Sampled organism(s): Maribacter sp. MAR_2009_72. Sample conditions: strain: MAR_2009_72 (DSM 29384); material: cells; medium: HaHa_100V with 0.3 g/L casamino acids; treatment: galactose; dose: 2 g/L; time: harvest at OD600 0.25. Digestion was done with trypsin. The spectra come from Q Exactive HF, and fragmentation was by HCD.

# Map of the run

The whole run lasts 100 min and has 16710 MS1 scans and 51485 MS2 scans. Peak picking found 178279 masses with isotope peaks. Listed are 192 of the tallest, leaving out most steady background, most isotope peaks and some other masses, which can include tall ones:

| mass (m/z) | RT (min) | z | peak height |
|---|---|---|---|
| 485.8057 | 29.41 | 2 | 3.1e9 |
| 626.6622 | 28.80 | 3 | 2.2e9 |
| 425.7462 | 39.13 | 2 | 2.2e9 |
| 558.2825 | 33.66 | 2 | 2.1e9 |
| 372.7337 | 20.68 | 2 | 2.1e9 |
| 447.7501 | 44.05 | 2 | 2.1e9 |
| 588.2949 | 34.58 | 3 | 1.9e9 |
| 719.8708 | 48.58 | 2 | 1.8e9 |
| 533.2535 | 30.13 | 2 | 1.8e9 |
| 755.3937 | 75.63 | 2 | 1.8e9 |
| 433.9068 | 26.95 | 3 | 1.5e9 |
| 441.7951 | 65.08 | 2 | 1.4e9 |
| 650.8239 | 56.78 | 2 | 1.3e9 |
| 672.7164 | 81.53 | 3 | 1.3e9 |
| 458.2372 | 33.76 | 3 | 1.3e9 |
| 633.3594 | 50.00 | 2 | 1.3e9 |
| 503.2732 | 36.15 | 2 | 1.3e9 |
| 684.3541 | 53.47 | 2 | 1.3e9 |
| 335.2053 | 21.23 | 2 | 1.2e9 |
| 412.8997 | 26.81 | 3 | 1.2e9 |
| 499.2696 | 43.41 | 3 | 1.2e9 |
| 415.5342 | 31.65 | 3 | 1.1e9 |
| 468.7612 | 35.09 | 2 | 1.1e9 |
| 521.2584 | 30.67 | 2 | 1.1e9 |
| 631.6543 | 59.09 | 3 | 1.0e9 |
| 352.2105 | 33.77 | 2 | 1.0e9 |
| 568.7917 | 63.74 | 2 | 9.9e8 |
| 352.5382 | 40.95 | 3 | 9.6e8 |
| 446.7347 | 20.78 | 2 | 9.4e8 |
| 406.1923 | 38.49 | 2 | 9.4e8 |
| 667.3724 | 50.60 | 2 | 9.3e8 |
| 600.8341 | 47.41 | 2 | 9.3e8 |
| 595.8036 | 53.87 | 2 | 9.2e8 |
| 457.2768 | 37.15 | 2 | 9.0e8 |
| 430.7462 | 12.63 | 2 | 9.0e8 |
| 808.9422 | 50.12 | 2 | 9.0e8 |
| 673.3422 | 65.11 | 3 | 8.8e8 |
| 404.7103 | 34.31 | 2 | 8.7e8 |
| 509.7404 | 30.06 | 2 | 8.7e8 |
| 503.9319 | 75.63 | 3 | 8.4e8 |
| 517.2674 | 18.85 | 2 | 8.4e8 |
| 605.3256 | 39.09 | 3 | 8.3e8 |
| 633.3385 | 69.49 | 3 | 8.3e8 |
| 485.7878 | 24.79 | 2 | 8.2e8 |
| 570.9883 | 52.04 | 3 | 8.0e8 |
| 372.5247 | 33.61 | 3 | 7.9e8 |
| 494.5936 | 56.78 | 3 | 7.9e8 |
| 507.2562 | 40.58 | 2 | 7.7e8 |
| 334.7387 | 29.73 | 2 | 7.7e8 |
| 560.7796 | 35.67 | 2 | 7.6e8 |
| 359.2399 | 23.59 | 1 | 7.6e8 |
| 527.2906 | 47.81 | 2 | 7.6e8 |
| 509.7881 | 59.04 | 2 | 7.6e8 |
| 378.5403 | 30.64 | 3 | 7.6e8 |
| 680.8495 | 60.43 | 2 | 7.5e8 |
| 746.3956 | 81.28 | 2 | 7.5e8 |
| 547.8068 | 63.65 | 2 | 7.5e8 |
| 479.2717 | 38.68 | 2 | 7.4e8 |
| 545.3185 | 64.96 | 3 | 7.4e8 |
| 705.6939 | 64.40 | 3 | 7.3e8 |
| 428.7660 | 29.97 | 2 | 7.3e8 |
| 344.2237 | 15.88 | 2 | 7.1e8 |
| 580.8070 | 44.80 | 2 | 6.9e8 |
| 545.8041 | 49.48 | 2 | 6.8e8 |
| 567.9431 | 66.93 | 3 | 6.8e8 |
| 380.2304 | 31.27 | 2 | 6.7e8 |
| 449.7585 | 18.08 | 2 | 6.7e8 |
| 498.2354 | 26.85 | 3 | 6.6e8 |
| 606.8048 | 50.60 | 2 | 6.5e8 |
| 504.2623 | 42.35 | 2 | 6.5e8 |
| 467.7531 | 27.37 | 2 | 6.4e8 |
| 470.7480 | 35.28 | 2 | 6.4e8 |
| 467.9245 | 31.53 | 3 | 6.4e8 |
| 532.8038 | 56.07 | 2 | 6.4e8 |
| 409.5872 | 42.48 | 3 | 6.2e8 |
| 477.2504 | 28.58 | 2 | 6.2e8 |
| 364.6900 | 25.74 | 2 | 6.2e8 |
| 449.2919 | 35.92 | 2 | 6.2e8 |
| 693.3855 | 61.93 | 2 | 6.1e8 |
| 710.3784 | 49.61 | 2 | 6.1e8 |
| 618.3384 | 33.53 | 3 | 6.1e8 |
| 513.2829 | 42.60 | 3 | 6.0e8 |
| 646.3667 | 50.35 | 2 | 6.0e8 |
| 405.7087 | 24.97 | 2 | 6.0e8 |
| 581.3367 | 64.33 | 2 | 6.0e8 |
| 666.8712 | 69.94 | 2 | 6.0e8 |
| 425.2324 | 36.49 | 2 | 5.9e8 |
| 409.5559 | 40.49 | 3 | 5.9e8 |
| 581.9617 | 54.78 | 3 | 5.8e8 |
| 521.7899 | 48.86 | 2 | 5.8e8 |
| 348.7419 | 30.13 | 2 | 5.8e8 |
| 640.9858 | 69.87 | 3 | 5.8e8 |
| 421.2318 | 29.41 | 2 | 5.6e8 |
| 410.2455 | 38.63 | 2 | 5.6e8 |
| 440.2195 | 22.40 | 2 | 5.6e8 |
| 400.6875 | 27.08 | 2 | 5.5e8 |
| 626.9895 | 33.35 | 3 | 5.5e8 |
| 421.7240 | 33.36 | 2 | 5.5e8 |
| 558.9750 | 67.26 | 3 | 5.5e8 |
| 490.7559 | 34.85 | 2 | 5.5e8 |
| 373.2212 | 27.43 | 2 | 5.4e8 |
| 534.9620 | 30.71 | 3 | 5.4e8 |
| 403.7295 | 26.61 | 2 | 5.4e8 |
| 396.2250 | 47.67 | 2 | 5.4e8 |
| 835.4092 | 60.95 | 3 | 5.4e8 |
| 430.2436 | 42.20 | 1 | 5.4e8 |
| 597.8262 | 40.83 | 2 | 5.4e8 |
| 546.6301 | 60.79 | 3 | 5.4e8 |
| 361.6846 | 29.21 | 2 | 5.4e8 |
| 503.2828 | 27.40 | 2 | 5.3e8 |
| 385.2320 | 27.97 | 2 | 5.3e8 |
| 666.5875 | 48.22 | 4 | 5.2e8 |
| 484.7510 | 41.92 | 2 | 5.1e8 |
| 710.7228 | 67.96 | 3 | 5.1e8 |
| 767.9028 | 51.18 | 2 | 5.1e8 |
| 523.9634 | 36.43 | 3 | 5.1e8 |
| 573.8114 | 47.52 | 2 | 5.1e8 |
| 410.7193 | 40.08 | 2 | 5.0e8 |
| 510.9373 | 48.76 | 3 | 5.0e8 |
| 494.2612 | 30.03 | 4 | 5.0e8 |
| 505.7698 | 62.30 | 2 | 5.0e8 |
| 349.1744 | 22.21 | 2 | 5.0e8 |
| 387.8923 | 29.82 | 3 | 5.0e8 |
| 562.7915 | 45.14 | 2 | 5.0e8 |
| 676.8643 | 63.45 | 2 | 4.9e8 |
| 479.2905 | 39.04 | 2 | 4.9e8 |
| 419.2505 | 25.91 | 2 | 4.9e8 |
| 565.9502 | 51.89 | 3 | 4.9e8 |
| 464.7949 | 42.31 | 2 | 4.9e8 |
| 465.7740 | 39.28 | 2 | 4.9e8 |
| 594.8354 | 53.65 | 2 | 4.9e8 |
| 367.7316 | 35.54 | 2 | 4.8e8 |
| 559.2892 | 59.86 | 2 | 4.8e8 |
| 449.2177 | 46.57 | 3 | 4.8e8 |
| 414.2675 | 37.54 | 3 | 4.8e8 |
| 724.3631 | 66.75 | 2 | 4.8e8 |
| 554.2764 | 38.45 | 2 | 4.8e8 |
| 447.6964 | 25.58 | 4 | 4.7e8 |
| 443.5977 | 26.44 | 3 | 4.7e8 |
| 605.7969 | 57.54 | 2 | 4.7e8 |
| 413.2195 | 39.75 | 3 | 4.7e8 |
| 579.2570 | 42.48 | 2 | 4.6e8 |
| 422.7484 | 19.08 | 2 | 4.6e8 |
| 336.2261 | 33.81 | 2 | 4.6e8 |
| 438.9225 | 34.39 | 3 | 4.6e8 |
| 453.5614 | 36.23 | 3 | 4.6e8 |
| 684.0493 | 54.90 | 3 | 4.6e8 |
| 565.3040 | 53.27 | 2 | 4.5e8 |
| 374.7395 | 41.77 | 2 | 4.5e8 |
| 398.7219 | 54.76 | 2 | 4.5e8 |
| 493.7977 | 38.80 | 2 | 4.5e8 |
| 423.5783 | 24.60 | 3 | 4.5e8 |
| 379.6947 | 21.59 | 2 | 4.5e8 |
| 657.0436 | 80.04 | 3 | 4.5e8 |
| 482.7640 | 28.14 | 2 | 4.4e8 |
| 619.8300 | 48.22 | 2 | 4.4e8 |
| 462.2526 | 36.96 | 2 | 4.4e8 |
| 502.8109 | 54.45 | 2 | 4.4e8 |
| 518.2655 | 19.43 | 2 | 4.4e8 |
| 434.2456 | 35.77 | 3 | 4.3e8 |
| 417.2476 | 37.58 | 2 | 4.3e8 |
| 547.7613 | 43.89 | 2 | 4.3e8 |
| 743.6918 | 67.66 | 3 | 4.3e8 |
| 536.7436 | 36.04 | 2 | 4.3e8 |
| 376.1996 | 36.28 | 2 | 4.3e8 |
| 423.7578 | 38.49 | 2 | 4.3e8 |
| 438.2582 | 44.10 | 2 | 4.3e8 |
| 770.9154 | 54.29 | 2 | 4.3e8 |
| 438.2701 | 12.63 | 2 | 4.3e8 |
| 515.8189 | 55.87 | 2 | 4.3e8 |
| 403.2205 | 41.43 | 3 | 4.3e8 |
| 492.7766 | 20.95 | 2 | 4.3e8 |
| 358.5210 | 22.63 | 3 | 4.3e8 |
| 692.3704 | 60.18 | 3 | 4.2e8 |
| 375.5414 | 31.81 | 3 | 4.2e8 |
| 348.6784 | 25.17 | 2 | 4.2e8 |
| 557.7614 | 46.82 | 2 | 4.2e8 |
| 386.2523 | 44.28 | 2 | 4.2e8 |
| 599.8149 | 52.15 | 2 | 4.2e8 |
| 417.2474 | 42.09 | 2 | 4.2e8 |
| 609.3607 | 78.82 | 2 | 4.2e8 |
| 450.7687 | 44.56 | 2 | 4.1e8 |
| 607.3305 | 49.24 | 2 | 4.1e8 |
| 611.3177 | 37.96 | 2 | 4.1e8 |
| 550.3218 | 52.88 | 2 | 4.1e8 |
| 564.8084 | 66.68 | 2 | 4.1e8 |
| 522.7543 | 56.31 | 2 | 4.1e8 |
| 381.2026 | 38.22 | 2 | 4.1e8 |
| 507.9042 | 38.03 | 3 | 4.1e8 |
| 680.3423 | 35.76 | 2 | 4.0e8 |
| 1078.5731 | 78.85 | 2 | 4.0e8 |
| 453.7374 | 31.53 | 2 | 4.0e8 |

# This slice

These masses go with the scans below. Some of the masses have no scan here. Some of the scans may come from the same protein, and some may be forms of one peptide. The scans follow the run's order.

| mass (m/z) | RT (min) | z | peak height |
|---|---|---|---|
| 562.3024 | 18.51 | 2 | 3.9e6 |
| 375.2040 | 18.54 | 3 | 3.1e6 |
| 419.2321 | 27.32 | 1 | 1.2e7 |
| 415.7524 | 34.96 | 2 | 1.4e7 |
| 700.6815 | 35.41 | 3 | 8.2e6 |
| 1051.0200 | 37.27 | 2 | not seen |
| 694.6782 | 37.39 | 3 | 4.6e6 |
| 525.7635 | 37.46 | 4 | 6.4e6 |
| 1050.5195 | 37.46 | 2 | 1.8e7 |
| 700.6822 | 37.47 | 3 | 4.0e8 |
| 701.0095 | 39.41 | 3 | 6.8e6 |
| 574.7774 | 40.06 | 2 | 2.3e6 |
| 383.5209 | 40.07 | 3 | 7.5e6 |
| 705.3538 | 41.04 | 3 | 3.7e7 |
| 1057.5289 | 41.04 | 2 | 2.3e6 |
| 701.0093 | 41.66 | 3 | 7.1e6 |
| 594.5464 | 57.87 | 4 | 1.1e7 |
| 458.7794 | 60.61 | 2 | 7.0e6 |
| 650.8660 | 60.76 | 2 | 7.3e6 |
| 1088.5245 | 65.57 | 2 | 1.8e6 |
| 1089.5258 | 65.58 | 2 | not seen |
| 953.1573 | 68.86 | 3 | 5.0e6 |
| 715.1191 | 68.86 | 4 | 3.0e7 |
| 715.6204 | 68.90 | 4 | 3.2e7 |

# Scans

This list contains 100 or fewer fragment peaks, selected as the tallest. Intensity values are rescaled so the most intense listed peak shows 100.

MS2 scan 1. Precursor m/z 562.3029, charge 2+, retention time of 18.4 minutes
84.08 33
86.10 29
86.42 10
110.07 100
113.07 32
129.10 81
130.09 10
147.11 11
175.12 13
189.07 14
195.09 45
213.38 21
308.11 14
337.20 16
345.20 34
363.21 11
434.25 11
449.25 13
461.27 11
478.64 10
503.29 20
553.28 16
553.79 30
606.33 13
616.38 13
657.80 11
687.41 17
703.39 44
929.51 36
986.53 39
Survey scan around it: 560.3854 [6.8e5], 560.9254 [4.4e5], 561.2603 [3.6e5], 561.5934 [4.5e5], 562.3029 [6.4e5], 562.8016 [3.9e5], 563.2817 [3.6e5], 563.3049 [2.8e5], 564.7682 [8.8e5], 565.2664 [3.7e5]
Putative IDs:
#1 HGNQALSLQR (98%)
Annotated peaks: [(175.12, "y1"), (503.29, "y4"), (616.38, "y5"), (687.41, "y6"), (929.51, "y8"), (986.53, "y9"), (195.09, "b2"), (553.79, "prec-NH3²⁺"), (86.10, "imm(L/I)"), (110.07, "imm(H)")]

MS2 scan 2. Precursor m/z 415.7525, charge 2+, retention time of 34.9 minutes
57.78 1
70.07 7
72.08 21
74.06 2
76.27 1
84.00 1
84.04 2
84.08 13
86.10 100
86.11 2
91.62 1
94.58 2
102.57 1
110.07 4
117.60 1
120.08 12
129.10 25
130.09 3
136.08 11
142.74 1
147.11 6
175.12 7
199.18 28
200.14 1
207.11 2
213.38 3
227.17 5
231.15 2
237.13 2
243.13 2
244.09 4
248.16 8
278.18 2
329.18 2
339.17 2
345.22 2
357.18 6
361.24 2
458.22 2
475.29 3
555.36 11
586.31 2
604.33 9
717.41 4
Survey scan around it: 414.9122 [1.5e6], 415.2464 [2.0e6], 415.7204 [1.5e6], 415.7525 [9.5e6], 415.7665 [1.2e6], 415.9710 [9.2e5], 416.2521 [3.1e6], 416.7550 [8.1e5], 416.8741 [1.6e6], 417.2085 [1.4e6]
Putative IDs:
#1 LLENITK (95%)
Annotated peaks: [(147.11, "y1"), (248.16, "y2"), (361.24, "y3"), (475.29, "y4"), (604.33, "y5"), (717.41, "y6"), (227.17, "b2"), (129.10, "y1-H2O"), (130.09, "y1-NH3"), (586.31, "y5-H2O"), (199.18, "a2"), (243.13, "LE internal"), (244.09, "EN internal"), (339.17, "LEN-H2O internal"), (357.18, "LEN internal"), (74.06, "imm(T)"), (84.04, "imm(E-H2O)"), (84.08, "imm(K-NH3)"), (86.10, "imm(L/I)")]

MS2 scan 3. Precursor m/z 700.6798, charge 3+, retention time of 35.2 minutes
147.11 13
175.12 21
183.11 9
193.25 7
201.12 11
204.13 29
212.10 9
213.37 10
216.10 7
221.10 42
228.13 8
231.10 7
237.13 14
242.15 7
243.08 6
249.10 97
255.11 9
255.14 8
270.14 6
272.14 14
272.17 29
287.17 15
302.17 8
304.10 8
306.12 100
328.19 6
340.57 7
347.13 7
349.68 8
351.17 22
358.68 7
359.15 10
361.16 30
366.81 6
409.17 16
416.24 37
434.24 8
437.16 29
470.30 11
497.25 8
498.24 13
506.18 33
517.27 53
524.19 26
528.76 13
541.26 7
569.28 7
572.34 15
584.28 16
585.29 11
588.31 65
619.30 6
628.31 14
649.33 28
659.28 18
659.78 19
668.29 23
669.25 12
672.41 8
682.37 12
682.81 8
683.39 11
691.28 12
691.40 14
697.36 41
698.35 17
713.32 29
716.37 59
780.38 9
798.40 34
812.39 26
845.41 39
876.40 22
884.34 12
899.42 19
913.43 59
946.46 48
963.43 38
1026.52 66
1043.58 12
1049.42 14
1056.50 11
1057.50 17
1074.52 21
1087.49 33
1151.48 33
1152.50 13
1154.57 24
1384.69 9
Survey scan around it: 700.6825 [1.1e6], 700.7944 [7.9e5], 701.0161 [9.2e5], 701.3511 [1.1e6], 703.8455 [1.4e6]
Putative IDs:
#1 DRPQSITDLQTEQATGSPR (99%)
Annotated peaks: [(175.12, "y1"), (272.17, "y2"), (517.27, "y5"), (588.31, "y6"), (716.37, "y7"), (358.68, "y7²⁺"), (845.41, "y8"), (946.46, "y9"), (1074.52, "y10"), (272.14, "b2"), (497.25, "b4"), (584.28, "b5"), (697.36, "b6"), (798.40, "b7"), (913.43, "b8"), (1026.52, "b9"), (1154.57, "b10"), (628.31, "b11²⁺"), (1384.69, "b12"), (255.14, "y2-NH3"), (698.35, "y7-H2O"), (349.68, "y7-H2O²⁺"), (1056.50, "y10-H2O"), (1057.50, "y10-NH3"), (528.76, "y10-H2O²⁺"), (585.29, "y11-H2O²⁺"), (255.11, "b2-NH3"), (569.28, "b10-NH3²⁺"), (619.30, "b11-H2O²⁺"), (302.17, "SIT internal"), (359.15, "QTE internal")]

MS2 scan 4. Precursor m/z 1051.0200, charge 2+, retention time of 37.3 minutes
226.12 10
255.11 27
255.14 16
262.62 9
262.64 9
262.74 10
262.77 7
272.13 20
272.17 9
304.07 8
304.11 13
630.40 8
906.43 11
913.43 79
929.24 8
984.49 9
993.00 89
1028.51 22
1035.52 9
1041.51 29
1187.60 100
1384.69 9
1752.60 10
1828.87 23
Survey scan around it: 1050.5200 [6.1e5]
Putative IDs:
#1 DRPQSITDLQTEQATGSPR as its M+1 isotope (90%)
Annotated peaks: [(272.17, "y2"), (1187.60, "y11"), (993.00, "y18²⁺"), (272.13, "b2"), (913.43, "b8"), (1828.87, "b17"), (255.14, "y2-NH3"), (984.49, "y18-NH3²⁺"), (255.11, "b2-NH3"), (1041.51, "prec-H2O²⁺"), (226.12, "PQ internal")]

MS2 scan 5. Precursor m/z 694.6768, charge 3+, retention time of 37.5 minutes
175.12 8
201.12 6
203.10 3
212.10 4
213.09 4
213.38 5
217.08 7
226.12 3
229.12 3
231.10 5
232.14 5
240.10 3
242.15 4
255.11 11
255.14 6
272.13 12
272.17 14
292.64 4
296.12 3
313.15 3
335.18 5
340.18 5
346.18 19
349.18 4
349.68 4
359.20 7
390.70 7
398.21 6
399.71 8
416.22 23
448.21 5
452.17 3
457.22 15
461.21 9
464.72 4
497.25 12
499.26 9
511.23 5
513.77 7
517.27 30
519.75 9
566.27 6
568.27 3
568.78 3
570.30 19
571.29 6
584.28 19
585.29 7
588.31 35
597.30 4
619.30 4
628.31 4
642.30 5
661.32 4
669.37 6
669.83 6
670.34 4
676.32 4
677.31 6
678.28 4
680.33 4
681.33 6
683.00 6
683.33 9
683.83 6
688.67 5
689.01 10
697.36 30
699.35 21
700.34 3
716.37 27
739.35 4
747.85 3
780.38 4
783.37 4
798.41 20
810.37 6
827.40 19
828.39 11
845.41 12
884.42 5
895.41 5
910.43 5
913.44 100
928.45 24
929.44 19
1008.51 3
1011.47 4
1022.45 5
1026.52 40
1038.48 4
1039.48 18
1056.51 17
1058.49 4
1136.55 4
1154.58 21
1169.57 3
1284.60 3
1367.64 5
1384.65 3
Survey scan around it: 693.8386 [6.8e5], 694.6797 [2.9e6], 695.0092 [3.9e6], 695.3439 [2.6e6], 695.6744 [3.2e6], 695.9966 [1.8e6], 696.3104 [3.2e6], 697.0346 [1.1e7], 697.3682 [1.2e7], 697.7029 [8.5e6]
Relative to scan 3, this peptide measures about 18.01 Da lighter. Shared peaks include that scan's b9, b10, y1, y2, y5, y6, y7 and y8. Moved by the same mass, divided by the ion's charge: that scan's b11²⁺ to 619.30, y9 to 928.45, y10 to 1056.51.
Putative IDs:
#1 DRPQSITDLQT(-h2o)EQATGSPR (50%)
#2 DRPQSITDLQTE(-h2o)QATGSPR (35%)
These differ only in where the modification sits.
Annotated peaks for the leading candidate: [(175.12, "y1"), (272.17, "y2"), (359.20, "y3"), (416.22, "y4"), (517.27, "y5"), (588.31, "y6"), (716.37, "y7"), (845.41, "y8"), (928.45, "y9"), (464.72, "y9²⁺"), (1056.51, "y10"), (1169.57, "y11"), (585.29, "y11²⁺"), (1284.60, "y12"), (272.13, "b2"), (497.25, "b4"), (584.28, "b5"), (292.64, "b5²⁺"), (697.36, "b6"), (349.18, "b6²⁺"), (798.41, "b7"), (399.71, "b7²⁺"), (913.44, "b8"), (457.22, "b8²⁺"), (1026.52, "b9"), (513.77, "b9²⁺"), (1154.58, "b10"), (619.30, "b11²⁺"), (683.83, "b12²⁺"), (747.85, "b13²⁺"), (783.37, "b14²⁺"), (255.14, "y2-NH3"), (398.21, "y4-H2O"), (499.26, "y5-H2O"), (570.30, "y6-H2O"), (571.29, "y6-NH3"), (699.35, "y7-NH3"), (349.68, "y7-H2O²⁺"), (827.40, "y8-H2O"), (828.39, "y8-NH3"), (910.43, "y9-H2O"), (1038.48, "y10-H2O"), (1039.48, "y10-NH3"), (519.75, "y10-H2O²⁺"), (1367.64, "y13-H2O"), (255.11, "b2-NH3"), (566.27, "b5-H2O"), (680.33, "b6-NH3"), (340.18, "b6-H2O²⁺"), (390.70, "b7-H2O²⁺"), (895.41, "b8-H2O"), (448.21, "b8-H2O²⁺"), (1008.51, "b9-H2O"), (1136.55, "b10-H2O"), (568.78, "b10-H2O²⁺"), (739.35, "b13-NH3²⁺"), (669.37, "a6"), (688.67, "prec-H2O³⁺"), (689.01, "prec-NH3³⁺"), (201.12, "SI internal"), (212.10, "QT(-h2o) internal"), (213.09, "T(-h2o)E internal"), (217.08, "TD internal"), (226.12, "PQ internal"), (229.12, "DL internal"), (242.15, "LQ internal")]

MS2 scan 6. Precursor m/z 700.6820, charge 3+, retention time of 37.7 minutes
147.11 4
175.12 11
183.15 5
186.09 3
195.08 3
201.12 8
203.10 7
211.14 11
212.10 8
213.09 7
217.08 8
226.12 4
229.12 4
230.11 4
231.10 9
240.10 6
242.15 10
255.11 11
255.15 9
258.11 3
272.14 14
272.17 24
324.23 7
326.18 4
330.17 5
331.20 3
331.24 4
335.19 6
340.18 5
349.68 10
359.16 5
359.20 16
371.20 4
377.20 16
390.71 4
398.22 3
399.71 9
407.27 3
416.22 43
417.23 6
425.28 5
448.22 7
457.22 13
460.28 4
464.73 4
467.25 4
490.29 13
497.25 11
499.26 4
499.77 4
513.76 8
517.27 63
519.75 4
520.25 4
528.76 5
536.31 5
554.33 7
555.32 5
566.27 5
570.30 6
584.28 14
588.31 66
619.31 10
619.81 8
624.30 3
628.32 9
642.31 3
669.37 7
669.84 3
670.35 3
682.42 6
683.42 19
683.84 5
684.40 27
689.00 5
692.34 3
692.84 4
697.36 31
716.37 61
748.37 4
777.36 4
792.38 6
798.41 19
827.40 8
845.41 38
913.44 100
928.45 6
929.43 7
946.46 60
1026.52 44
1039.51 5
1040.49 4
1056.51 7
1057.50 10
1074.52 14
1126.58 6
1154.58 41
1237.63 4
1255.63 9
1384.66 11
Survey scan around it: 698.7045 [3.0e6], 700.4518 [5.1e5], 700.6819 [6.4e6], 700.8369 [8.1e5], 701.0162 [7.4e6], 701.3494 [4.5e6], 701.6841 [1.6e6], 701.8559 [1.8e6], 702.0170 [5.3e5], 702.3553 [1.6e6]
Same precursor as scan 3, but 3 min later. The peaks in common include that scan's y1, y2, y5, y6, y7, y8, y9 and y10.
Putative IDs:
#1 DRPQSITDLQTEQATGSPR (99%)
Annotated peaks: [(175.12, "y1"), (272.17, "y2"), (359.20, "y3"), (416.22, "y4"), (517.27, "y5"), (588.31, "y6"), (716.37, "y7"), (845.41, "y8"), (946.46, "y9"), (1074.52, "y10"), (272.14, "b2"), (497.25, "b4"), (584.28, "b5"), (697.36, "b6"), (798.41, "b7"), (399.71, "b7²⁺"), (913.44, "b8"), (457.22, "b8²⁺"), (1026.52, "b9"), (513.76, "b9²⁺"), (1154.58, "b10"), (1255.63, "b11"), (628.32, "b11²⁺"), (1384.66, "b12"), (692.84, "b12²⁺"), (792.38, "b14²⁺"), (255.15, "y2-NH3"), (398.22, "y4-H2O"), (499.26, "y5-H2O"), (570.30, "y6-H2O"), (349.68, "y7-H2O²⁺"), (827.40, "y8-H2O"), (928.45, "y9-H2O"), (929.43, "y9-NH3"), (464.73, "y9-H2O²⁺"), (1056.51, "y10-H2O"), (1057.50, "y10-NH3"), (528.76, "y10-H2O²⁺"), (255.11, "b2-NH3"), (566.27, "b5-H2O"), (340.18, "b6-H2O²⁺"), (390.71, "b7-H2O²⁺"), (448.22, "b8-H2O²⁺"), (619.31, "b11-H2O²⁺"), (619.81, "b11-NH3²⁺"), (683.84, "b12-H2O²⁺"), (669.37, "a6"), (1126.58, "a10"), (201.12, "SI internal"), (203.10, "TE-CO internal"), (212.10, "QT-H2O internal"), (213.09, "TE-H2O internal"), (217.08, "TD internal"), (226.12, "PQ internal"), (229.12, "DL internal"), (230.11, "QT internal"), (231.10, "TE internal"), (240.10, "EQ-H2O internal"), (242.15, "LQ internal"), (258.11, "EQ internal"), (330.17, "ITD internal"), (359.16, "QTE internal"), (642.31, "PQSITD internal")]

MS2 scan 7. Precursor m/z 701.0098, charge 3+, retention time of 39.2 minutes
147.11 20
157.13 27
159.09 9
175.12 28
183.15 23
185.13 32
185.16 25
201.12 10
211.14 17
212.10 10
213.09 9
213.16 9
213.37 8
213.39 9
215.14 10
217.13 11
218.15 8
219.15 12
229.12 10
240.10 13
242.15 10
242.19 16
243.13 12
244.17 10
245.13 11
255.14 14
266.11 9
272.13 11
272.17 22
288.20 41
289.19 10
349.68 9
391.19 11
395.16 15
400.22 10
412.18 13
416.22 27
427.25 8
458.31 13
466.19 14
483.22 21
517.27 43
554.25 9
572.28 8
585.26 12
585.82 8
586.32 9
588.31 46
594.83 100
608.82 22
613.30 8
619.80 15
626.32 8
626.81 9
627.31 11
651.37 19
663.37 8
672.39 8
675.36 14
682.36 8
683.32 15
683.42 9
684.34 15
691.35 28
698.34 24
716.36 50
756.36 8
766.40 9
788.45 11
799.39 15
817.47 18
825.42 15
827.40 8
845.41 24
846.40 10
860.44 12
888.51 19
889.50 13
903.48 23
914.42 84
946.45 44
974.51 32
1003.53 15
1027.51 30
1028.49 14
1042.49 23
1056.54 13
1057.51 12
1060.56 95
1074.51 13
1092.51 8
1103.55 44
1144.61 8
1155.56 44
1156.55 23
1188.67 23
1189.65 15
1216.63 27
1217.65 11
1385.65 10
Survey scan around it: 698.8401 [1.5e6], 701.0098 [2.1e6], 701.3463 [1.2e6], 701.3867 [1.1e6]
Against scan 6, the neutral mass is about 0.98 Da heavier. Shared peaks include that scan's y2, y4, y5, y6, y7, y8, y9 and y10. Shifted by that mass: scan 6's b5 to 585.26, b6 to 698.34, b7 to 799.39, b8 to 914.42, b9 to 1027.51.
Putative IDs:
#1 DRPQ(deam)SITDLQTEQATGSPR (95%)
Annotated peaks: [(175.12, "y1"), (272.17, "y2"), (416.22, "y4"), (517.27, "y5"), (588.31, "y6"), (716.36, "y7"), (845.41, "y8"), (946.45, "y9"), (1074.51, "y10"), (272.13, "b2"), (585.26, "b5"), (698.34, "b6"), (799.39, "b7"), (914.42, "b8"), (1027.51, "b9"), (1155.56, "b10"), (1385.65, "b12"), (255.14, "y2-NH3"), (827.40, "y8-H2O"), (391.19, "b7-H2O²⁺"), (619.80, "b11-H2O²⁺")]

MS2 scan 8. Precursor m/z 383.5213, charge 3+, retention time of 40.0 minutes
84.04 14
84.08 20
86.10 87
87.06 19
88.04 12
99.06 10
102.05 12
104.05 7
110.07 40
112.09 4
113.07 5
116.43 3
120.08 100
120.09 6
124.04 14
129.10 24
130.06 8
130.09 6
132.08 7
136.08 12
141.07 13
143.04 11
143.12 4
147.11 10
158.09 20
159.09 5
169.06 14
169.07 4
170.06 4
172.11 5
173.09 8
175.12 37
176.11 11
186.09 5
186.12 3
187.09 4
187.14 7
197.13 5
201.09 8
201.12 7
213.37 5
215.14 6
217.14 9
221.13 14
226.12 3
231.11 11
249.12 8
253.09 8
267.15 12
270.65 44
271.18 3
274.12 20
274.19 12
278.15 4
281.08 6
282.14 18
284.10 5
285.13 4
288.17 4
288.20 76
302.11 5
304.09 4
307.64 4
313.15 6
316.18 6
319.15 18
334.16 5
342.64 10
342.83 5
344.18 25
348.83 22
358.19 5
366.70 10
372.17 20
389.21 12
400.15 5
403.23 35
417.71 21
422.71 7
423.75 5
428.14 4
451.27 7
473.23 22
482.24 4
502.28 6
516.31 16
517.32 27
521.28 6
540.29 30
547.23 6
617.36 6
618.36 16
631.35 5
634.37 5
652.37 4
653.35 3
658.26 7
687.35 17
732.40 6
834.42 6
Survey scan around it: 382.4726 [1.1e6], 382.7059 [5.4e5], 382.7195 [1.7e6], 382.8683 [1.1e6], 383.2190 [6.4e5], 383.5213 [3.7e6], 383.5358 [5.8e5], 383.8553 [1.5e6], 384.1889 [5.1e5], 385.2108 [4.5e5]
Putative IDs:
#1 NAEFFHDIR (99%)
Annotated peaks: [(175.12, "y1"), (288.20, "y2"), (403.23, "y3"), (540.29, "y4"), (270.65, "y4²⁺"), (687.35, "y5"), (344.18, "y5²⁺"), (834.42, "y6"), (417.71, "y6²⁺"), (482.24, "y7²⁺"), (186.09, "b2"), (271.18, "y2-NH3"), (473.23, "y7-H2O²⁺"), (169.06, "b2-NH3"), (87.06, "a1"), (158.09, "a2"), (173.09, "AE-CO internal"), (201.09, "AE internal"), (285.13, "FH internal"), (547.23, "FFHD internal"), (84.04, "imm(E-H2O)"), (86.10, "imm(L/I)"), (88.04, "imm(D)"), (102.05, "imm(E)"), (110.07, "imm(H)"), (112.09, "imm(R-NH3)"), (120.08, "imm(F)")]

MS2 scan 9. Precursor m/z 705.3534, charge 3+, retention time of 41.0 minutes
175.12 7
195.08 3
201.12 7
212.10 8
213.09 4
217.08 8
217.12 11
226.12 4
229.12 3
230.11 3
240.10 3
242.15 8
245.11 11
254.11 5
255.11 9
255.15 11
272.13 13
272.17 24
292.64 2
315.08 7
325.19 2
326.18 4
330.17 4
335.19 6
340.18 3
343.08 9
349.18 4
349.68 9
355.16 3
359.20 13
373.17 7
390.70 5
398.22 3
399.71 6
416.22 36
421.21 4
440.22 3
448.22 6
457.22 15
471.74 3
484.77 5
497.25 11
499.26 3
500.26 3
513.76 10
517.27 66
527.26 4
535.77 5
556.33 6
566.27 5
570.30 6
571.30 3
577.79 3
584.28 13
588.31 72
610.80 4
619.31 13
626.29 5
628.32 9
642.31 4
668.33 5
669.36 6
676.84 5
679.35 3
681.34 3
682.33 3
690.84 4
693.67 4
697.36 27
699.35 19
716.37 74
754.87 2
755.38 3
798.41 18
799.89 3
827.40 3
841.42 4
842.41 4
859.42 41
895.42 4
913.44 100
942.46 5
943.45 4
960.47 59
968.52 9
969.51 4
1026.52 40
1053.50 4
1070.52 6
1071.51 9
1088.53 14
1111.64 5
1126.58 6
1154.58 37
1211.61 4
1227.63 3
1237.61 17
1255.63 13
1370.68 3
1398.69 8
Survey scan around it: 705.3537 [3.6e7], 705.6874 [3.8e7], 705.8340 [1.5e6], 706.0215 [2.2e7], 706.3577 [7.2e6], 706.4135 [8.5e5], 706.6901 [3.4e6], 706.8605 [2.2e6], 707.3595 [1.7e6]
Relative to scan 6, this peptide measures about 14.01 Da heavier. The peaks in common include that scan's b11²⁺, y1, y2, y3, y4, y5, y6 and y7. Moved by the same mass: scan 6's b12 to 1398.69, y8 to 859.42, y9 to 960.47, y10 to 1088.53.
Putative IDs:
#1 DRPQSITDLQTE(me)QATGSPR (90%)
Annotated peaks: [(175.12, "y1"), (272.17, "y2"), (359.20, "y3"), (416.22, "y4"), (517.27, "y5"), (588.31, "y6"), (716.37, "y7"), (859.42, "y8"), (960.47, "y9"), (1088.53, "y10"), (272.13, "b2"), (497.25, "b4"), (584.28, "b5"), (292.64, "b5²⁺"), (697.36, "b6"), (349.18, "b6²⁺"), (798.41, "b7"), (399.71, "b7²⁺"), (913.44, "b8"), (457.22, "b8²⁺"), (1026.52, "b9"), (513.76, "b9²⁺"), (1154.58, "b10"), (577.79, "b10²⁺"), (1255.63, "b11"), (628.32, "b11²⁺"), (1398.69, "b12"), (255.15, "y2-NH3"), (398.22, "y4-H2O"), (499.26, "y5-H2O"), (570.30, "y6-H2O"), (349.68, "y7-H2O²⁺"), (842.41, "y8-NH3"), (421.21, "y8-H2O²⁺"), (942.46, "y9-H2O"), (943.45, "y9-NH3"), (471.74, "y9-H2O²⁺"), (1070.52, "y10-H2O"), (1071.51, "y10-NH3"), (535.77, "y10-H2O²⁺"), (255.11, "b2-NH3"), (566.27, "b5-H2O"), (679.35, "b6-H2O"), (340.18, "b6-H2O²⁺"), (390.70, "b7-H2O²⁺"), (895.42, "b8-H2O"), (448.22, "b8-H2O²⁺"), (1237.61, "b11-H2O"), (619.31, "b11-H2O²⁺"), (690.84, "b12-H2O²⁺"), (754.87, "b13-H2O²⁺"), (669.36, "a6"), (1126.58, "a10"), (1227.63, "a11"), (1370.68, "a12"), (699.35, "prec-H2O³⁺"), (201.12, "SI internal"), (212.10, "QT-H2O internal"), (217.08, "TD internal"), (217.12, "TE(me)-CO internal"), (226.12, "PQ internal"), (229.12, "DL internal"), (230.11, "QT internal"), (242.15, "LQ internal"), (245.11, "TE(me) internal"), (330.17, "ITD internal"), (355.16, "QTE(me)-H2O internal"), (373.17, "QTE(me) internal"), (642.31, "PQSITD internal")]

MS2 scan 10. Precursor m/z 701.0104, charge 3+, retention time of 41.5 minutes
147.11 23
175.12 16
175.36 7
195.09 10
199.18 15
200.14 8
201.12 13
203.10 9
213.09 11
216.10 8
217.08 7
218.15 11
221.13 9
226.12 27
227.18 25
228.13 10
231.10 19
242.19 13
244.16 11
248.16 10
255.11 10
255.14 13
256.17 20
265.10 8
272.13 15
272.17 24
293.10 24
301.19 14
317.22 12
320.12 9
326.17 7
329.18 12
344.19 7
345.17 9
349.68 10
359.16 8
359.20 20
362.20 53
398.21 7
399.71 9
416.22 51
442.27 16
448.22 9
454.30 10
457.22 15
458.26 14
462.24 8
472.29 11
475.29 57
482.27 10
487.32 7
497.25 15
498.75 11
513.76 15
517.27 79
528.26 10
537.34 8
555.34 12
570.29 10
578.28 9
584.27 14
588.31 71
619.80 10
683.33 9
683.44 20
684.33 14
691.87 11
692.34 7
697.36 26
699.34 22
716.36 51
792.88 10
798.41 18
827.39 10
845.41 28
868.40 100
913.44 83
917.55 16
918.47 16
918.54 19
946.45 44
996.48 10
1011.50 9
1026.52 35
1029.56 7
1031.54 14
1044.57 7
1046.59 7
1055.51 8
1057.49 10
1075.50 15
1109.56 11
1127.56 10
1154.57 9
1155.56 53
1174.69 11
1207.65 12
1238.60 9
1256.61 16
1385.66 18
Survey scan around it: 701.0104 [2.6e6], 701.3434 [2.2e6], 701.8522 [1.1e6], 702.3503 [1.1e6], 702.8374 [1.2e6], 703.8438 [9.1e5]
Same precursor as scan 7, but 2 min later. A modification may sit on another residue here, which would move the fragments between the two sites. Shared peaks include scan 7's y1, y2, y4, y5, y6, y7, y8 and y9.
Putative IDs:
#1 DRPQSITDLQ(deam)TEQATGSPR (99%)
Annotated peaks: [(175.12, "y1"), (272.17, "y2"), (359.20, "y3"), (416.22, "y4"), (517.27, "y5"), (588.31, "y6"), (716.36, "y7"), (845.41, "y8"), (946.45, "y9"), (1075.50, "y10"), (272.13, "b2"), (497.25, "b4"), (584.27, "b5"), (697.36, "b6"), (798.41, "b7"), (399.71, "b7²⁺"), (913.44, "b8"), (457.22, "b8²⁺"), (1026.52, "b9"), (513.76, "b9²⁺"), (1155.56, "b10"), (578.28, "b10²⁺"), (1256.61, "b11"), (1385.66, "b12"), (792.88, "b14²⁺"), (255.14, "y2-NH3"), (398.21, "y4-H2O"), (699.34, "y7-NH3"), (349.68, "y7-H2O²⁺"), (827.39, "y8-H2O"), (1057.49, "y10-H2O"), (255.11, "b2-NH3"), (448.22, "b8-H2O²⁺"), (1238.60, "b11-H2O"), (619.80, "b11-H2O²⁺"), (684.33, "b12-H2O²⁺"), (1127.56, "a10"), (201.12, "SI internal"), (203.10, "Q(deam)T-CO internal"), (213.09, "Q(deam)T-H2O internal"), (216.10, "QS internal"), (217.08, "TD internal"), (226.12, "PQ internal"), (231.10, "Q(deam)T internal"), (329.18, "QSI internal"), (359.16, "TEQ internal")]

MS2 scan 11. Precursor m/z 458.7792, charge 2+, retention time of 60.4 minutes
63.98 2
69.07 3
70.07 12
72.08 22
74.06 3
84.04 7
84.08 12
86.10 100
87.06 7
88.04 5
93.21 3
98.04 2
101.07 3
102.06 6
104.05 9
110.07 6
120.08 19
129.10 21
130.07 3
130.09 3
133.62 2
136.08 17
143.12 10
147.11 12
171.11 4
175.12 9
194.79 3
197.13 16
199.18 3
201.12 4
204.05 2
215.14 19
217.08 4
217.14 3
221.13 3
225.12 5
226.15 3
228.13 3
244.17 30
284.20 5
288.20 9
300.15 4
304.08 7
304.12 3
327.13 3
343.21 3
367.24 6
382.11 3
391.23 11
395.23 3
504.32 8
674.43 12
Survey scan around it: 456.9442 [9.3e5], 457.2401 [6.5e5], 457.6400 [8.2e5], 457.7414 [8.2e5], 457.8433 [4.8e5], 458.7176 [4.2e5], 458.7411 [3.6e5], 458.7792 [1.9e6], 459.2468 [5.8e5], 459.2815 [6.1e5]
Putative IDs:
#1 ELGLLFPK (99%)
Annotated peaks: [(147.11, "y1"), (244.17, "y2"), (391.23, "y3"), (504.32, "y4"), (674.43, "y6"), (300.15, "b3"), (129.10, "y1-H2O"), (130.09, "y1-NH3"), (226.15, "y2-H2O"), (225.12, "b2-H2O"), (395.23, "b4-H2O"), (102.06, "a1"), (215.14, "a2"), (143.12, "LG-CO internal"), (171.11, "LG internal"), (284.20, "LGL internal"), (70.07, "imm(P)"), (84.04, "imm(E-H2O)"), (84.08, "imm(K-NH3)"), (86.10, "imm(L/I)"), (120.08, "imm(F)")]

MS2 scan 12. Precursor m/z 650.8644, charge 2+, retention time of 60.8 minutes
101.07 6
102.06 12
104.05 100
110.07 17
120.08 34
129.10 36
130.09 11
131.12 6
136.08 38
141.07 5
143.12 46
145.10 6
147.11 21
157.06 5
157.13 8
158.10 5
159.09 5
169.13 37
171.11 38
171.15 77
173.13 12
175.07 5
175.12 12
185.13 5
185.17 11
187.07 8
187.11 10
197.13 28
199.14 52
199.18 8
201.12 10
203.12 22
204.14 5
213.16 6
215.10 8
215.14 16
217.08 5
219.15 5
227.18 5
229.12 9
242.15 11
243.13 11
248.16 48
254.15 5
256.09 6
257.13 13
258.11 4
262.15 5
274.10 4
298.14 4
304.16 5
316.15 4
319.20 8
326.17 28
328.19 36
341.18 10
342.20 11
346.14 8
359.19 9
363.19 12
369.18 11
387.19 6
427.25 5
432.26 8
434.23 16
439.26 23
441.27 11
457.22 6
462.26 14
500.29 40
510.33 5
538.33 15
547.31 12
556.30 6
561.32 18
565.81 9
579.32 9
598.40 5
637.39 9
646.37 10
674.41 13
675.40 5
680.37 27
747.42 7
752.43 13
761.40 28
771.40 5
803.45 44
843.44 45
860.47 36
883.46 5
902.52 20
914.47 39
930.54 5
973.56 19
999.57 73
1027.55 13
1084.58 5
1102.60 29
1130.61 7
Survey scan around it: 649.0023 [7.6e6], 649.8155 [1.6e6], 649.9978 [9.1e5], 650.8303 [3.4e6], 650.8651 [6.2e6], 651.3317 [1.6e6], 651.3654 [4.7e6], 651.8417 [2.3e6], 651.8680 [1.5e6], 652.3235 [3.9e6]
Putative IDs:
#1 GIMPVEIVVDTK (99%)
Annotated peaks: [(147.11, "y1"), (248.16, "y2"), (363.19, "y3"), (462.26, "y4"), (561.32, "y5"), (674.41, "y6"), (803.45, "y7"), (902.52, "y8"), (999.57, "y9"), (500.29, "y9²⁺"), (1130.61, "y10"), (565.81, "y10²⁺"), (171.11, "b2"), (129.10, "y1-H2O"), (130.09, "y1-NH3"), (143.12, "a2"), (298.14, "VDT-H2O internal"), (316.15, "VDT internal"), (326.17, "PVE internal"), (342.20, "VEI internal"), (427.25, "IVVD internal"), (441.27, "VEIV internal"), (538.33, "PVEIV internal"), (637.39, "PVEIVV internal"), (102.06, "imm(E)"), (104.05, "imm(M)")]

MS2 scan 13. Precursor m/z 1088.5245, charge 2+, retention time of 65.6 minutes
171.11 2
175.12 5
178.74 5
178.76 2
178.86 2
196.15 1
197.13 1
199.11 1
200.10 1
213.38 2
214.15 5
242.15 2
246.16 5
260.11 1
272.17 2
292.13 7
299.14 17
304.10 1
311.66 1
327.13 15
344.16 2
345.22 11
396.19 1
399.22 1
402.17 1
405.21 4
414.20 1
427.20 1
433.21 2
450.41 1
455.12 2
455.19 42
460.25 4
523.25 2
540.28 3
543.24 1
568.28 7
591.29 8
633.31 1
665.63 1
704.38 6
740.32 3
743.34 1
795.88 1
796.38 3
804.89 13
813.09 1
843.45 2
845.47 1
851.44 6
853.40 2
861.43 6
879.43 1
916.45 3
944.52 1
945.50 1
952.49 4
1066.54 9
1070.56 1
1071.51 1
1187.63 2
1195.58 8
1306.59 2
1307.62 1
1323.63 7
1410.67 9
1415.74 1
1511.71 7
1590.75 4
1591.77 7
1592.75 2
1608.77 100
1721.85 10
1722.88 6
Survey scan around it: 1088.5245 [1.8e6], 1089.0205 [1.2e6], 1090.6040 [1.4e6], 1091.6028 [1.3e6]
Putative IDs:
#1 YYQLPTSQENTFIMDVAR (99%)
Annotated peaks: [(175.12, "y1"), (246.16, "y2"), (345.22, "y3"), (460.25, "y4"), (591.29, "y5"), (704.38, "y6"), (851.44, "y7"), (952.49, "y8"), (1066.54, "y9"), (1195.58, "y10"), (1323.63, "y11"), (1410.67, "y12"), (1511.71, "y13"), (1608.77, "y14"), (804.89, "y14²⁺"), (1721.85, "y15"), (861.43, "y15²⁺"), (327.13, "b2"), (455.19, "b3"), (568.28, "b4"), (853.40, "b7"), (1590.75, "y14-H2O"), (795.88, "y14-H2O²⁺"), (796.38, "y14-NH3²⁺"), (916.45, "y16-H2O²⁺"), (299.14, "a2"), (427.20, "a3"), (540.28, "a4"), (171.11, "VA internal"), (199.11, "PT internal"), (214.15, "QL-CO internal"), (242.15, "QL internal"), (292.13, "YQ internal"), (399.22, "LPTS internal"), (405.21, "YQL internal"), (414.20, "PTSQ internal"), (543.24, "PTSQE internal"), (1591.77, "y14-H2O 13C")]

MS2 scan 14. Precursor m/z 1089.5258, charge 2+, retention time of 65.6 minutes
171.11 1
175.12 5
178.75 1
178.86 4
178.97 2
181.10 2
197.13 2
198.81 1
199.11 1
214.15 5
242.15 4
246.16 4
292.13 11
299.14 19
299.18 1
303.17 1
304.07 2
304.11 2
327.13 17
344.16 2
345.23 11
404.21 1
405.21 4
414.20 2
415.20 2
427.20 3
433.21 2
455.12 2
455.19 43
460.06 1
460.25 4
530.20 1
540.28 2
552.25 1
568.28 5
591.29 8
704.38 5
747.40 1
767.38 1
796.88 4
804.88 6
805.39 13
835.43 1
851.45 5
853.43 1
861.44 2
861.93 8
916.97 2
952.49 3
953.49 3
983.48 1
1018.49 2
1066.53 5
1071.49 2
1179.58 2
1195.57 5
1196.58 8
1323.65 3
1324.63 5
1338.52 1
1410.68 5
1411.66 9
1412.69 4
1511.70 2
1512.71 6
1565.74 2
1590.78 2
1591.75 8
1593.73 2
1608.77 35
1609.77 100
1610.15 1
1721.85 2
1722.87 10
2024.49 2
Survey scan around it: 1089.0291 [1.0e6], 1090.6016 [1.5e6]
Putative IDs:
#1 YYQLPTSQENTFIMDVAR as its M+2 isotope (99%)
Annotated peaks: [(175.12, "y1"), (246.16, "y2"), (345.23, "y3"), (460.25, "y4"), (591.29, "y5"), (704.38, "y6"), (851.45, "y7"), (952.49, "y8"), (1066.53, "y9"), (1195.57, "y10"), (1323.65, "y11"), (1410.68, "y12"), (1511.70, "y13"), (1608.77, "y14"), (804.88, "y14²⁺"), (1721.85, "y15"), (861.44, "y15²⁺"), (327.13, "b2"), (455.19, "b3"), (568.28, "b4"), (1591.75, "y14-NH3"), (299.14, "a2"), (427.20, "a3"), (540.28, "a4"), (171.11, "VA internal"), (181.10, "PT-H2O internal"), (199.11, "PT internal"), (214.15, "QL-CO internal"), (242.15, "QL internal"), (292.13, "YQ internal"), (405.21, "YQL internal"), (414.20, "PTSQ internal"), (805.39, "y14²⁺ 13C"), (953.49, "y8 13C"), (1196.58, "y10 13C"), (1512.71, "y13 13C"), (1609.77, "y14 13C")]

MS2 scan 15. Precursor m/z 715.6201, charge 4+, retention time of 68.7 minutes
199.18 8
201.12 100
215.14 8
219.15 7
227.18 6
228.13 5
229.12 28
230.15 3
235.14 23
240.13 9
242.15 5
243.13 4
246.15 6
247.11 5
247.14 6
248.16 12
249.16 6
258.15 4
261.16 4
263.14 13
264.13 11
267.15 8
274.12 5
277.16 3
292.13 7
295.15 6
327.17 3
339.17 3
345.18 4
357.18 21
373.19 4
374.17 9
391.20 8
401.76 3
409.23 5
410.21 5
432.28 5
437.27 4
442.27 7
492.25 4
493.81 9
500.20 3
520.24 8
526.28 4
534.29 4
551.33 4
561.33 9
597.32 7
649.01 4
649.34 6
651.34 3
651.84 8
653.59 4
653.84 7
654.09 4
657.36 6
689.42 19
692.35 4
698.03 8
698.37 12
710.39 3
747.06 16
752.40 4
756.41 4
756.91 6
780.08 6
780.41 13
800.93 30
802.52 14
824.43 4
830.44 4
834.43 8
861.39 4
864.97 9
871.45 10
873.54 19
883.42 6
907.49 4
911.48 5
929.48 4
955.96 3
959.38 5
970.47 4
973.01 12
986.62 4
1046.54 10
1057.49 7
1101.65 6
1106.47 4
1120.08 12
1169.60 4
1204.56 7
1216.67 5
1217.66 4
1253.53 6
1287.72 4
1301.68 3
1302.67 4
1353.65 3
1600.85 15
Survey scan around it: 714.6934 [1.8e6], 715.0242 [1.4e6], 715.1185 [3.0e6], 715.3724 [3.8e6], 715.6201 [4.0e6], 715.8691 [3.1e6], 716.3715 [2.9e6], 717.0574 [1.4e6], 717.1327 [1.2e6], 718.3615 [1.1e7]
Putative IDs:
#1 DLQYVFFSEKPSEADDLAIKEAITK as its M+2 isotope (99%)
Annotated peaks: [(248.16, "y2"), (432.28, "y4"), (561.33, "y5"), (689.42, "y6"), (802.52, "y7"), (401.76, "y7²⁺"), (873.54, "y8"), (437.27, "y8²⁺"), (986.62, "y9"), (493.81, "y9²⁺"), (1101.65, "y10"), (551.33, "y10²⁺"), (1216.67, "y11"), (1287.72, "y12"), (752.40, "y14²⁺"), (1600.85, "y15"), (800.93, "y15²⁺"), (534.29, "y15³⁺"), (864.97, "y16²⁺"), (929.48, "y17²⁺"), (973.01, "y18²⁺"), (649.01, "y18³⁺"), (1046.54, "y19²⁺"), (698.03, "y19³⁺"), (1120.08, "y20²⁺"), (747.06, "y20³⁺"), (1169.60, "y21²⁺"), (780.08, "y21³⁺"), (834.43, "y22³⁺"), (229.12, "b2"), (357.18, "b3"), (520.24, "b4"), (230.15, "y2-H2O"), (339.17, "b3-H2O"), (201.12, "a2"), (492.25, "a4"), (215.14, "IT internal"), (219.15, "VF-CO internal"), (235.14, "YV-CO internal"), (240.13, "EK-H2O internal"), (242.15, "LQ internal"), (247.14, "VF internal"), (258.15, "EK internal"), (263.14, "YV internal"), (264.13, "QY-CO internal"), (267.15, "FF-CO internal"), (292.13, "QY internal"), (295.15, "FF internal"), (345.18, "SEK internal"), (391.20, "QYV internal"), (410.21, "YVF internal"), (442.27, "AIKE internal"), (500.20, "PSEAD internal"), (649.34, "y18³⁺ 13C"), (698.37, "y19³⁺ 13C"), (780.41, "y21³⁺ 13C")]

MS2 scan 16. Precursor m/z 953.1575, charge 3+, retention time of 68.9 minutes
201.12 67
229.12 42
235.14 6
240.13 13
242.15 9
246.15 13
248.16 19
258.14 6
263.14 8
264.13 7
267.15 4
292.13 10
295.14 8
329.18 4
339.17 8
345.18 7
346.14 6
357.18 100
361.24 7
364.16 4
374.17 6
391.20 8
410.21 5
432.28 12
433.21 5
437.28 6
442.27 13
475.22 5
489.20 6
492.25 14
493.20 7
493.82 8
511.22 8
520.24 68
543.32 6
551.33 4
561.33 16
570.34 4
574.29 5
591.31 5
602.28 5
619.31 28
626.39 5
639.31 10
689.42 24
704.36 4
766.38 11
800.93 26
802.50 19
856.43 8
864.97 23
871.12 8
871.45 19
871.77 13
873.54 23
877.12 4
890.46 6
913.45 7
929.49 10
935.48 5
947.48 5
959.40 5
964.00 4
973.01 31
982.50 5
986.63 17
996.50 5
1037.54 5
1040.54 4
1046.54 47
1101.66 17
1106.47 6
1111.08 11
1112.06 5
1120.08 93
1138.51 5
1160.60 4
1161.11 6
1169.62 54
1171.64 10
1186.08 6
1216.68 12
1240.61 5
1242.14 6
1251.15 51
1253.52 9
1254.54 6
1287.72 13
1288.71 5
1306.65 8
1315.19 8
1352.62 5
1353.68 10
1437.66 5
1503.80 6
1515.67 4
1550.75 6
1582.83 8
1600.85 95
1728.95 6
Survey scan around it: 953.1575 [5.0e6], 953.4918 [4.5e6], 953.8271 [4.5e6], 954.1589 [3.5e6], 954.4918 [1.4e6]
Putative IDs:
#1 DLQYVFFSEKPSEADDLAIKEAITK (99%)
Annotated peaks: [(248.16, "y2"), (361.24, "y3"), (432.28, "y4"), (561.33, "y5"), (689.42, "y6"), (802.50, "y7"), (873.54, "y8"), (437.28, "y8²⁺"), (986.63, "y9"), (493.82, "y9²⁺"), (1101.66, "y10"), (551.33, "y10²⁺"), (1216.68, "y11"), (1287.72, "y12"), (1503.80, "y14"), (1600.85, "y15"), (800.93, "y15²⁺"), (1728.95, "y16"), (864.97, "y16²⁺"), (929.49, "y17²⁺"), (973.01, "y18²⁺"), (1046.54, "y19²⁺"), (1120.08, "y20²⁺"), (1169.62, "y21²⁺"), (1251.15, "y22²⁺"), (1315.19, "y23²⁺"), (877.12, "y23³⁺"), (229.12, "b2"), (357.18, "b3"), (520.24, "b4"), (619.31, "b5"), (766.38, "b6"), (913.45, "b7"), (543.32, "y5-H2O"), (1582.83, "y15-H2O"), (964.00, "y18-H2O²⁺"), (1037.54, "y19-H2O²⁺"), (1111.08, "y20-H2O²⁺"), (1160.60, "y21-H2O²⁺"), (1242.14, "y22-H2O²⁺"), (339.17, "b3-H2O"), (602.28, "b5-NH3"), (201.12, "a2"), (329.18, "a3"), (492.25, "a4"), (591.31, "a5"), (947.48, "prec-NH3³⁺"), (235.14, "YV-CO internal"), (240.13, "EK-H2O internal"), (242.15, "LQ internal"), (258.14, "EK internal"), (263.14, "YV internal"), (264.13, "QY-CO internal"), (267.15, "FF-CO internal"), (292.13, "QY internal"), (295.14, "FF internal"), (345.18, "SEK internal"), (391.20, "QYV internal"), (410.21, "YVF internal"), (442.27, "AIKE internal"), (511.22, "FFSE internal")]

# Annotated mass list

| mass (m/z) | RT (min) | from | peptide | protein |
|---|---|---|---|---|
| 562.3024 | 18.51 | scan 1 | HGNQALSLQR | SSD domain-containing protein (A0ABY0USS2) |
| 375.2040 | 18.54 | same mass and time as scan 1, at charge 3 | HGNQALSLQR | SSD domain-containing protein (A0ABY0USS2) |
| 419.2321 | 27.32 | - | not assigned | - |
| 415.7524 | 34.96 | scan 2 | LLENITK | SSD domain-containing protein (A0ABY0USS2) |
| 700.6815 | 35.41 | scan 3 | DRPQSITDLQTEQATGSPR | - |
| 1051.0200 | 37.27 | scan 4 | DRPQSITDLQTEQATGSPR as its M+1 isotope | - |
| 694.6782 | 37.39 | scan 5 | DRPQSITDLQT(-h2o)EQATGSPR (site uncertain) | - |
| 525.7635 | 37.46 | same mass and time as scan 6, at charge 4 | DRPQSITDLQTEQATGSPR | - |
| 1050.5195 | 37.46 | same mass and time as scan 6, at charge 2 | DRPQSITDLQTEQATGSPR | - |
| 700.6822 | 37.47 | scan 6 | DRPQSITDLQTEQATGSPR | - |
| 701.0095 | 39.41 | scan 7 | DRPQ(deam)SITDLQTEQATGSPR | - |
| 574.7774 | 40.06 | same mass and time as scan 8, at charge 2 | NAEFFHDIR | SSD domain-containing protein (A0ABY0USS2) |
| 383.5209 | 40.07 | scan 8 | NAEFFHDIR | SSD domain-containing protein (A0ABY0USS2) |
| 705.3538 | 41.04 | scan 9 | DRPQSITDLQTE(me)QATGSPR | - |
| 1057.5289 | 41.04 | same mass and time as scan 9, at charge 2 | DRPQSITDLQTE(me)QATGSPR | - |
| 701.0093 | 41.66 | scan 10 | DRPQSITDLQ(deam)TEQATGSPR | - |
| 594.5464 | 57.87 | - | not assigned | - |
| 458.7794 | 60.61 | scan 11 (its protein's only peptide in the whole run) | ELGLLFPK | Creatinine amidohydrolase (A0A1H4JAK1) (rests on one peptide) |
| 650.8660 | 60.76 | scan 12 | GIMPVEIVVDTK | SSD domain-containing protein (A0ABY0USS2) |
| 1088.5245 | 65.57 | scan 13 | YYQLPTSQENTFIMDVAR | SSD domain-containing protein (A0ABY0USS2) |
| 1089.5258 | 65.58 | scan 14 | YYQLPTSQENTFIMDVAR as its M+2 isotope | SSD domain-containing protein (A0ABY0USS2) |
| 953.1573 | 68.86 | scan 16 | DLQYVFFSEKPSEADDLAIKEAITK | - |
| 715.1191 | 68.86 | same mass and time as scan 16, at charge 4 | DLQYVFFSEKPSEADDLAIKEAITK | - |
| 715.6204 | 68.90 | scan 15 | DLQYVFFSEKPSEADDLAIKEAITK as its M+2 isotope | - |

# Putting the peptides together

- Scans 1, 2, 8, 12, 13 and 14: 5 peptides of SSD domain-containing protein (SAMN05192545_2829, A0ABY0USS2, Maribacter dokdonensis). These scans cover residues 312-321, 446-454, 462-473, 524-541 and 582-588 of its 795 residues.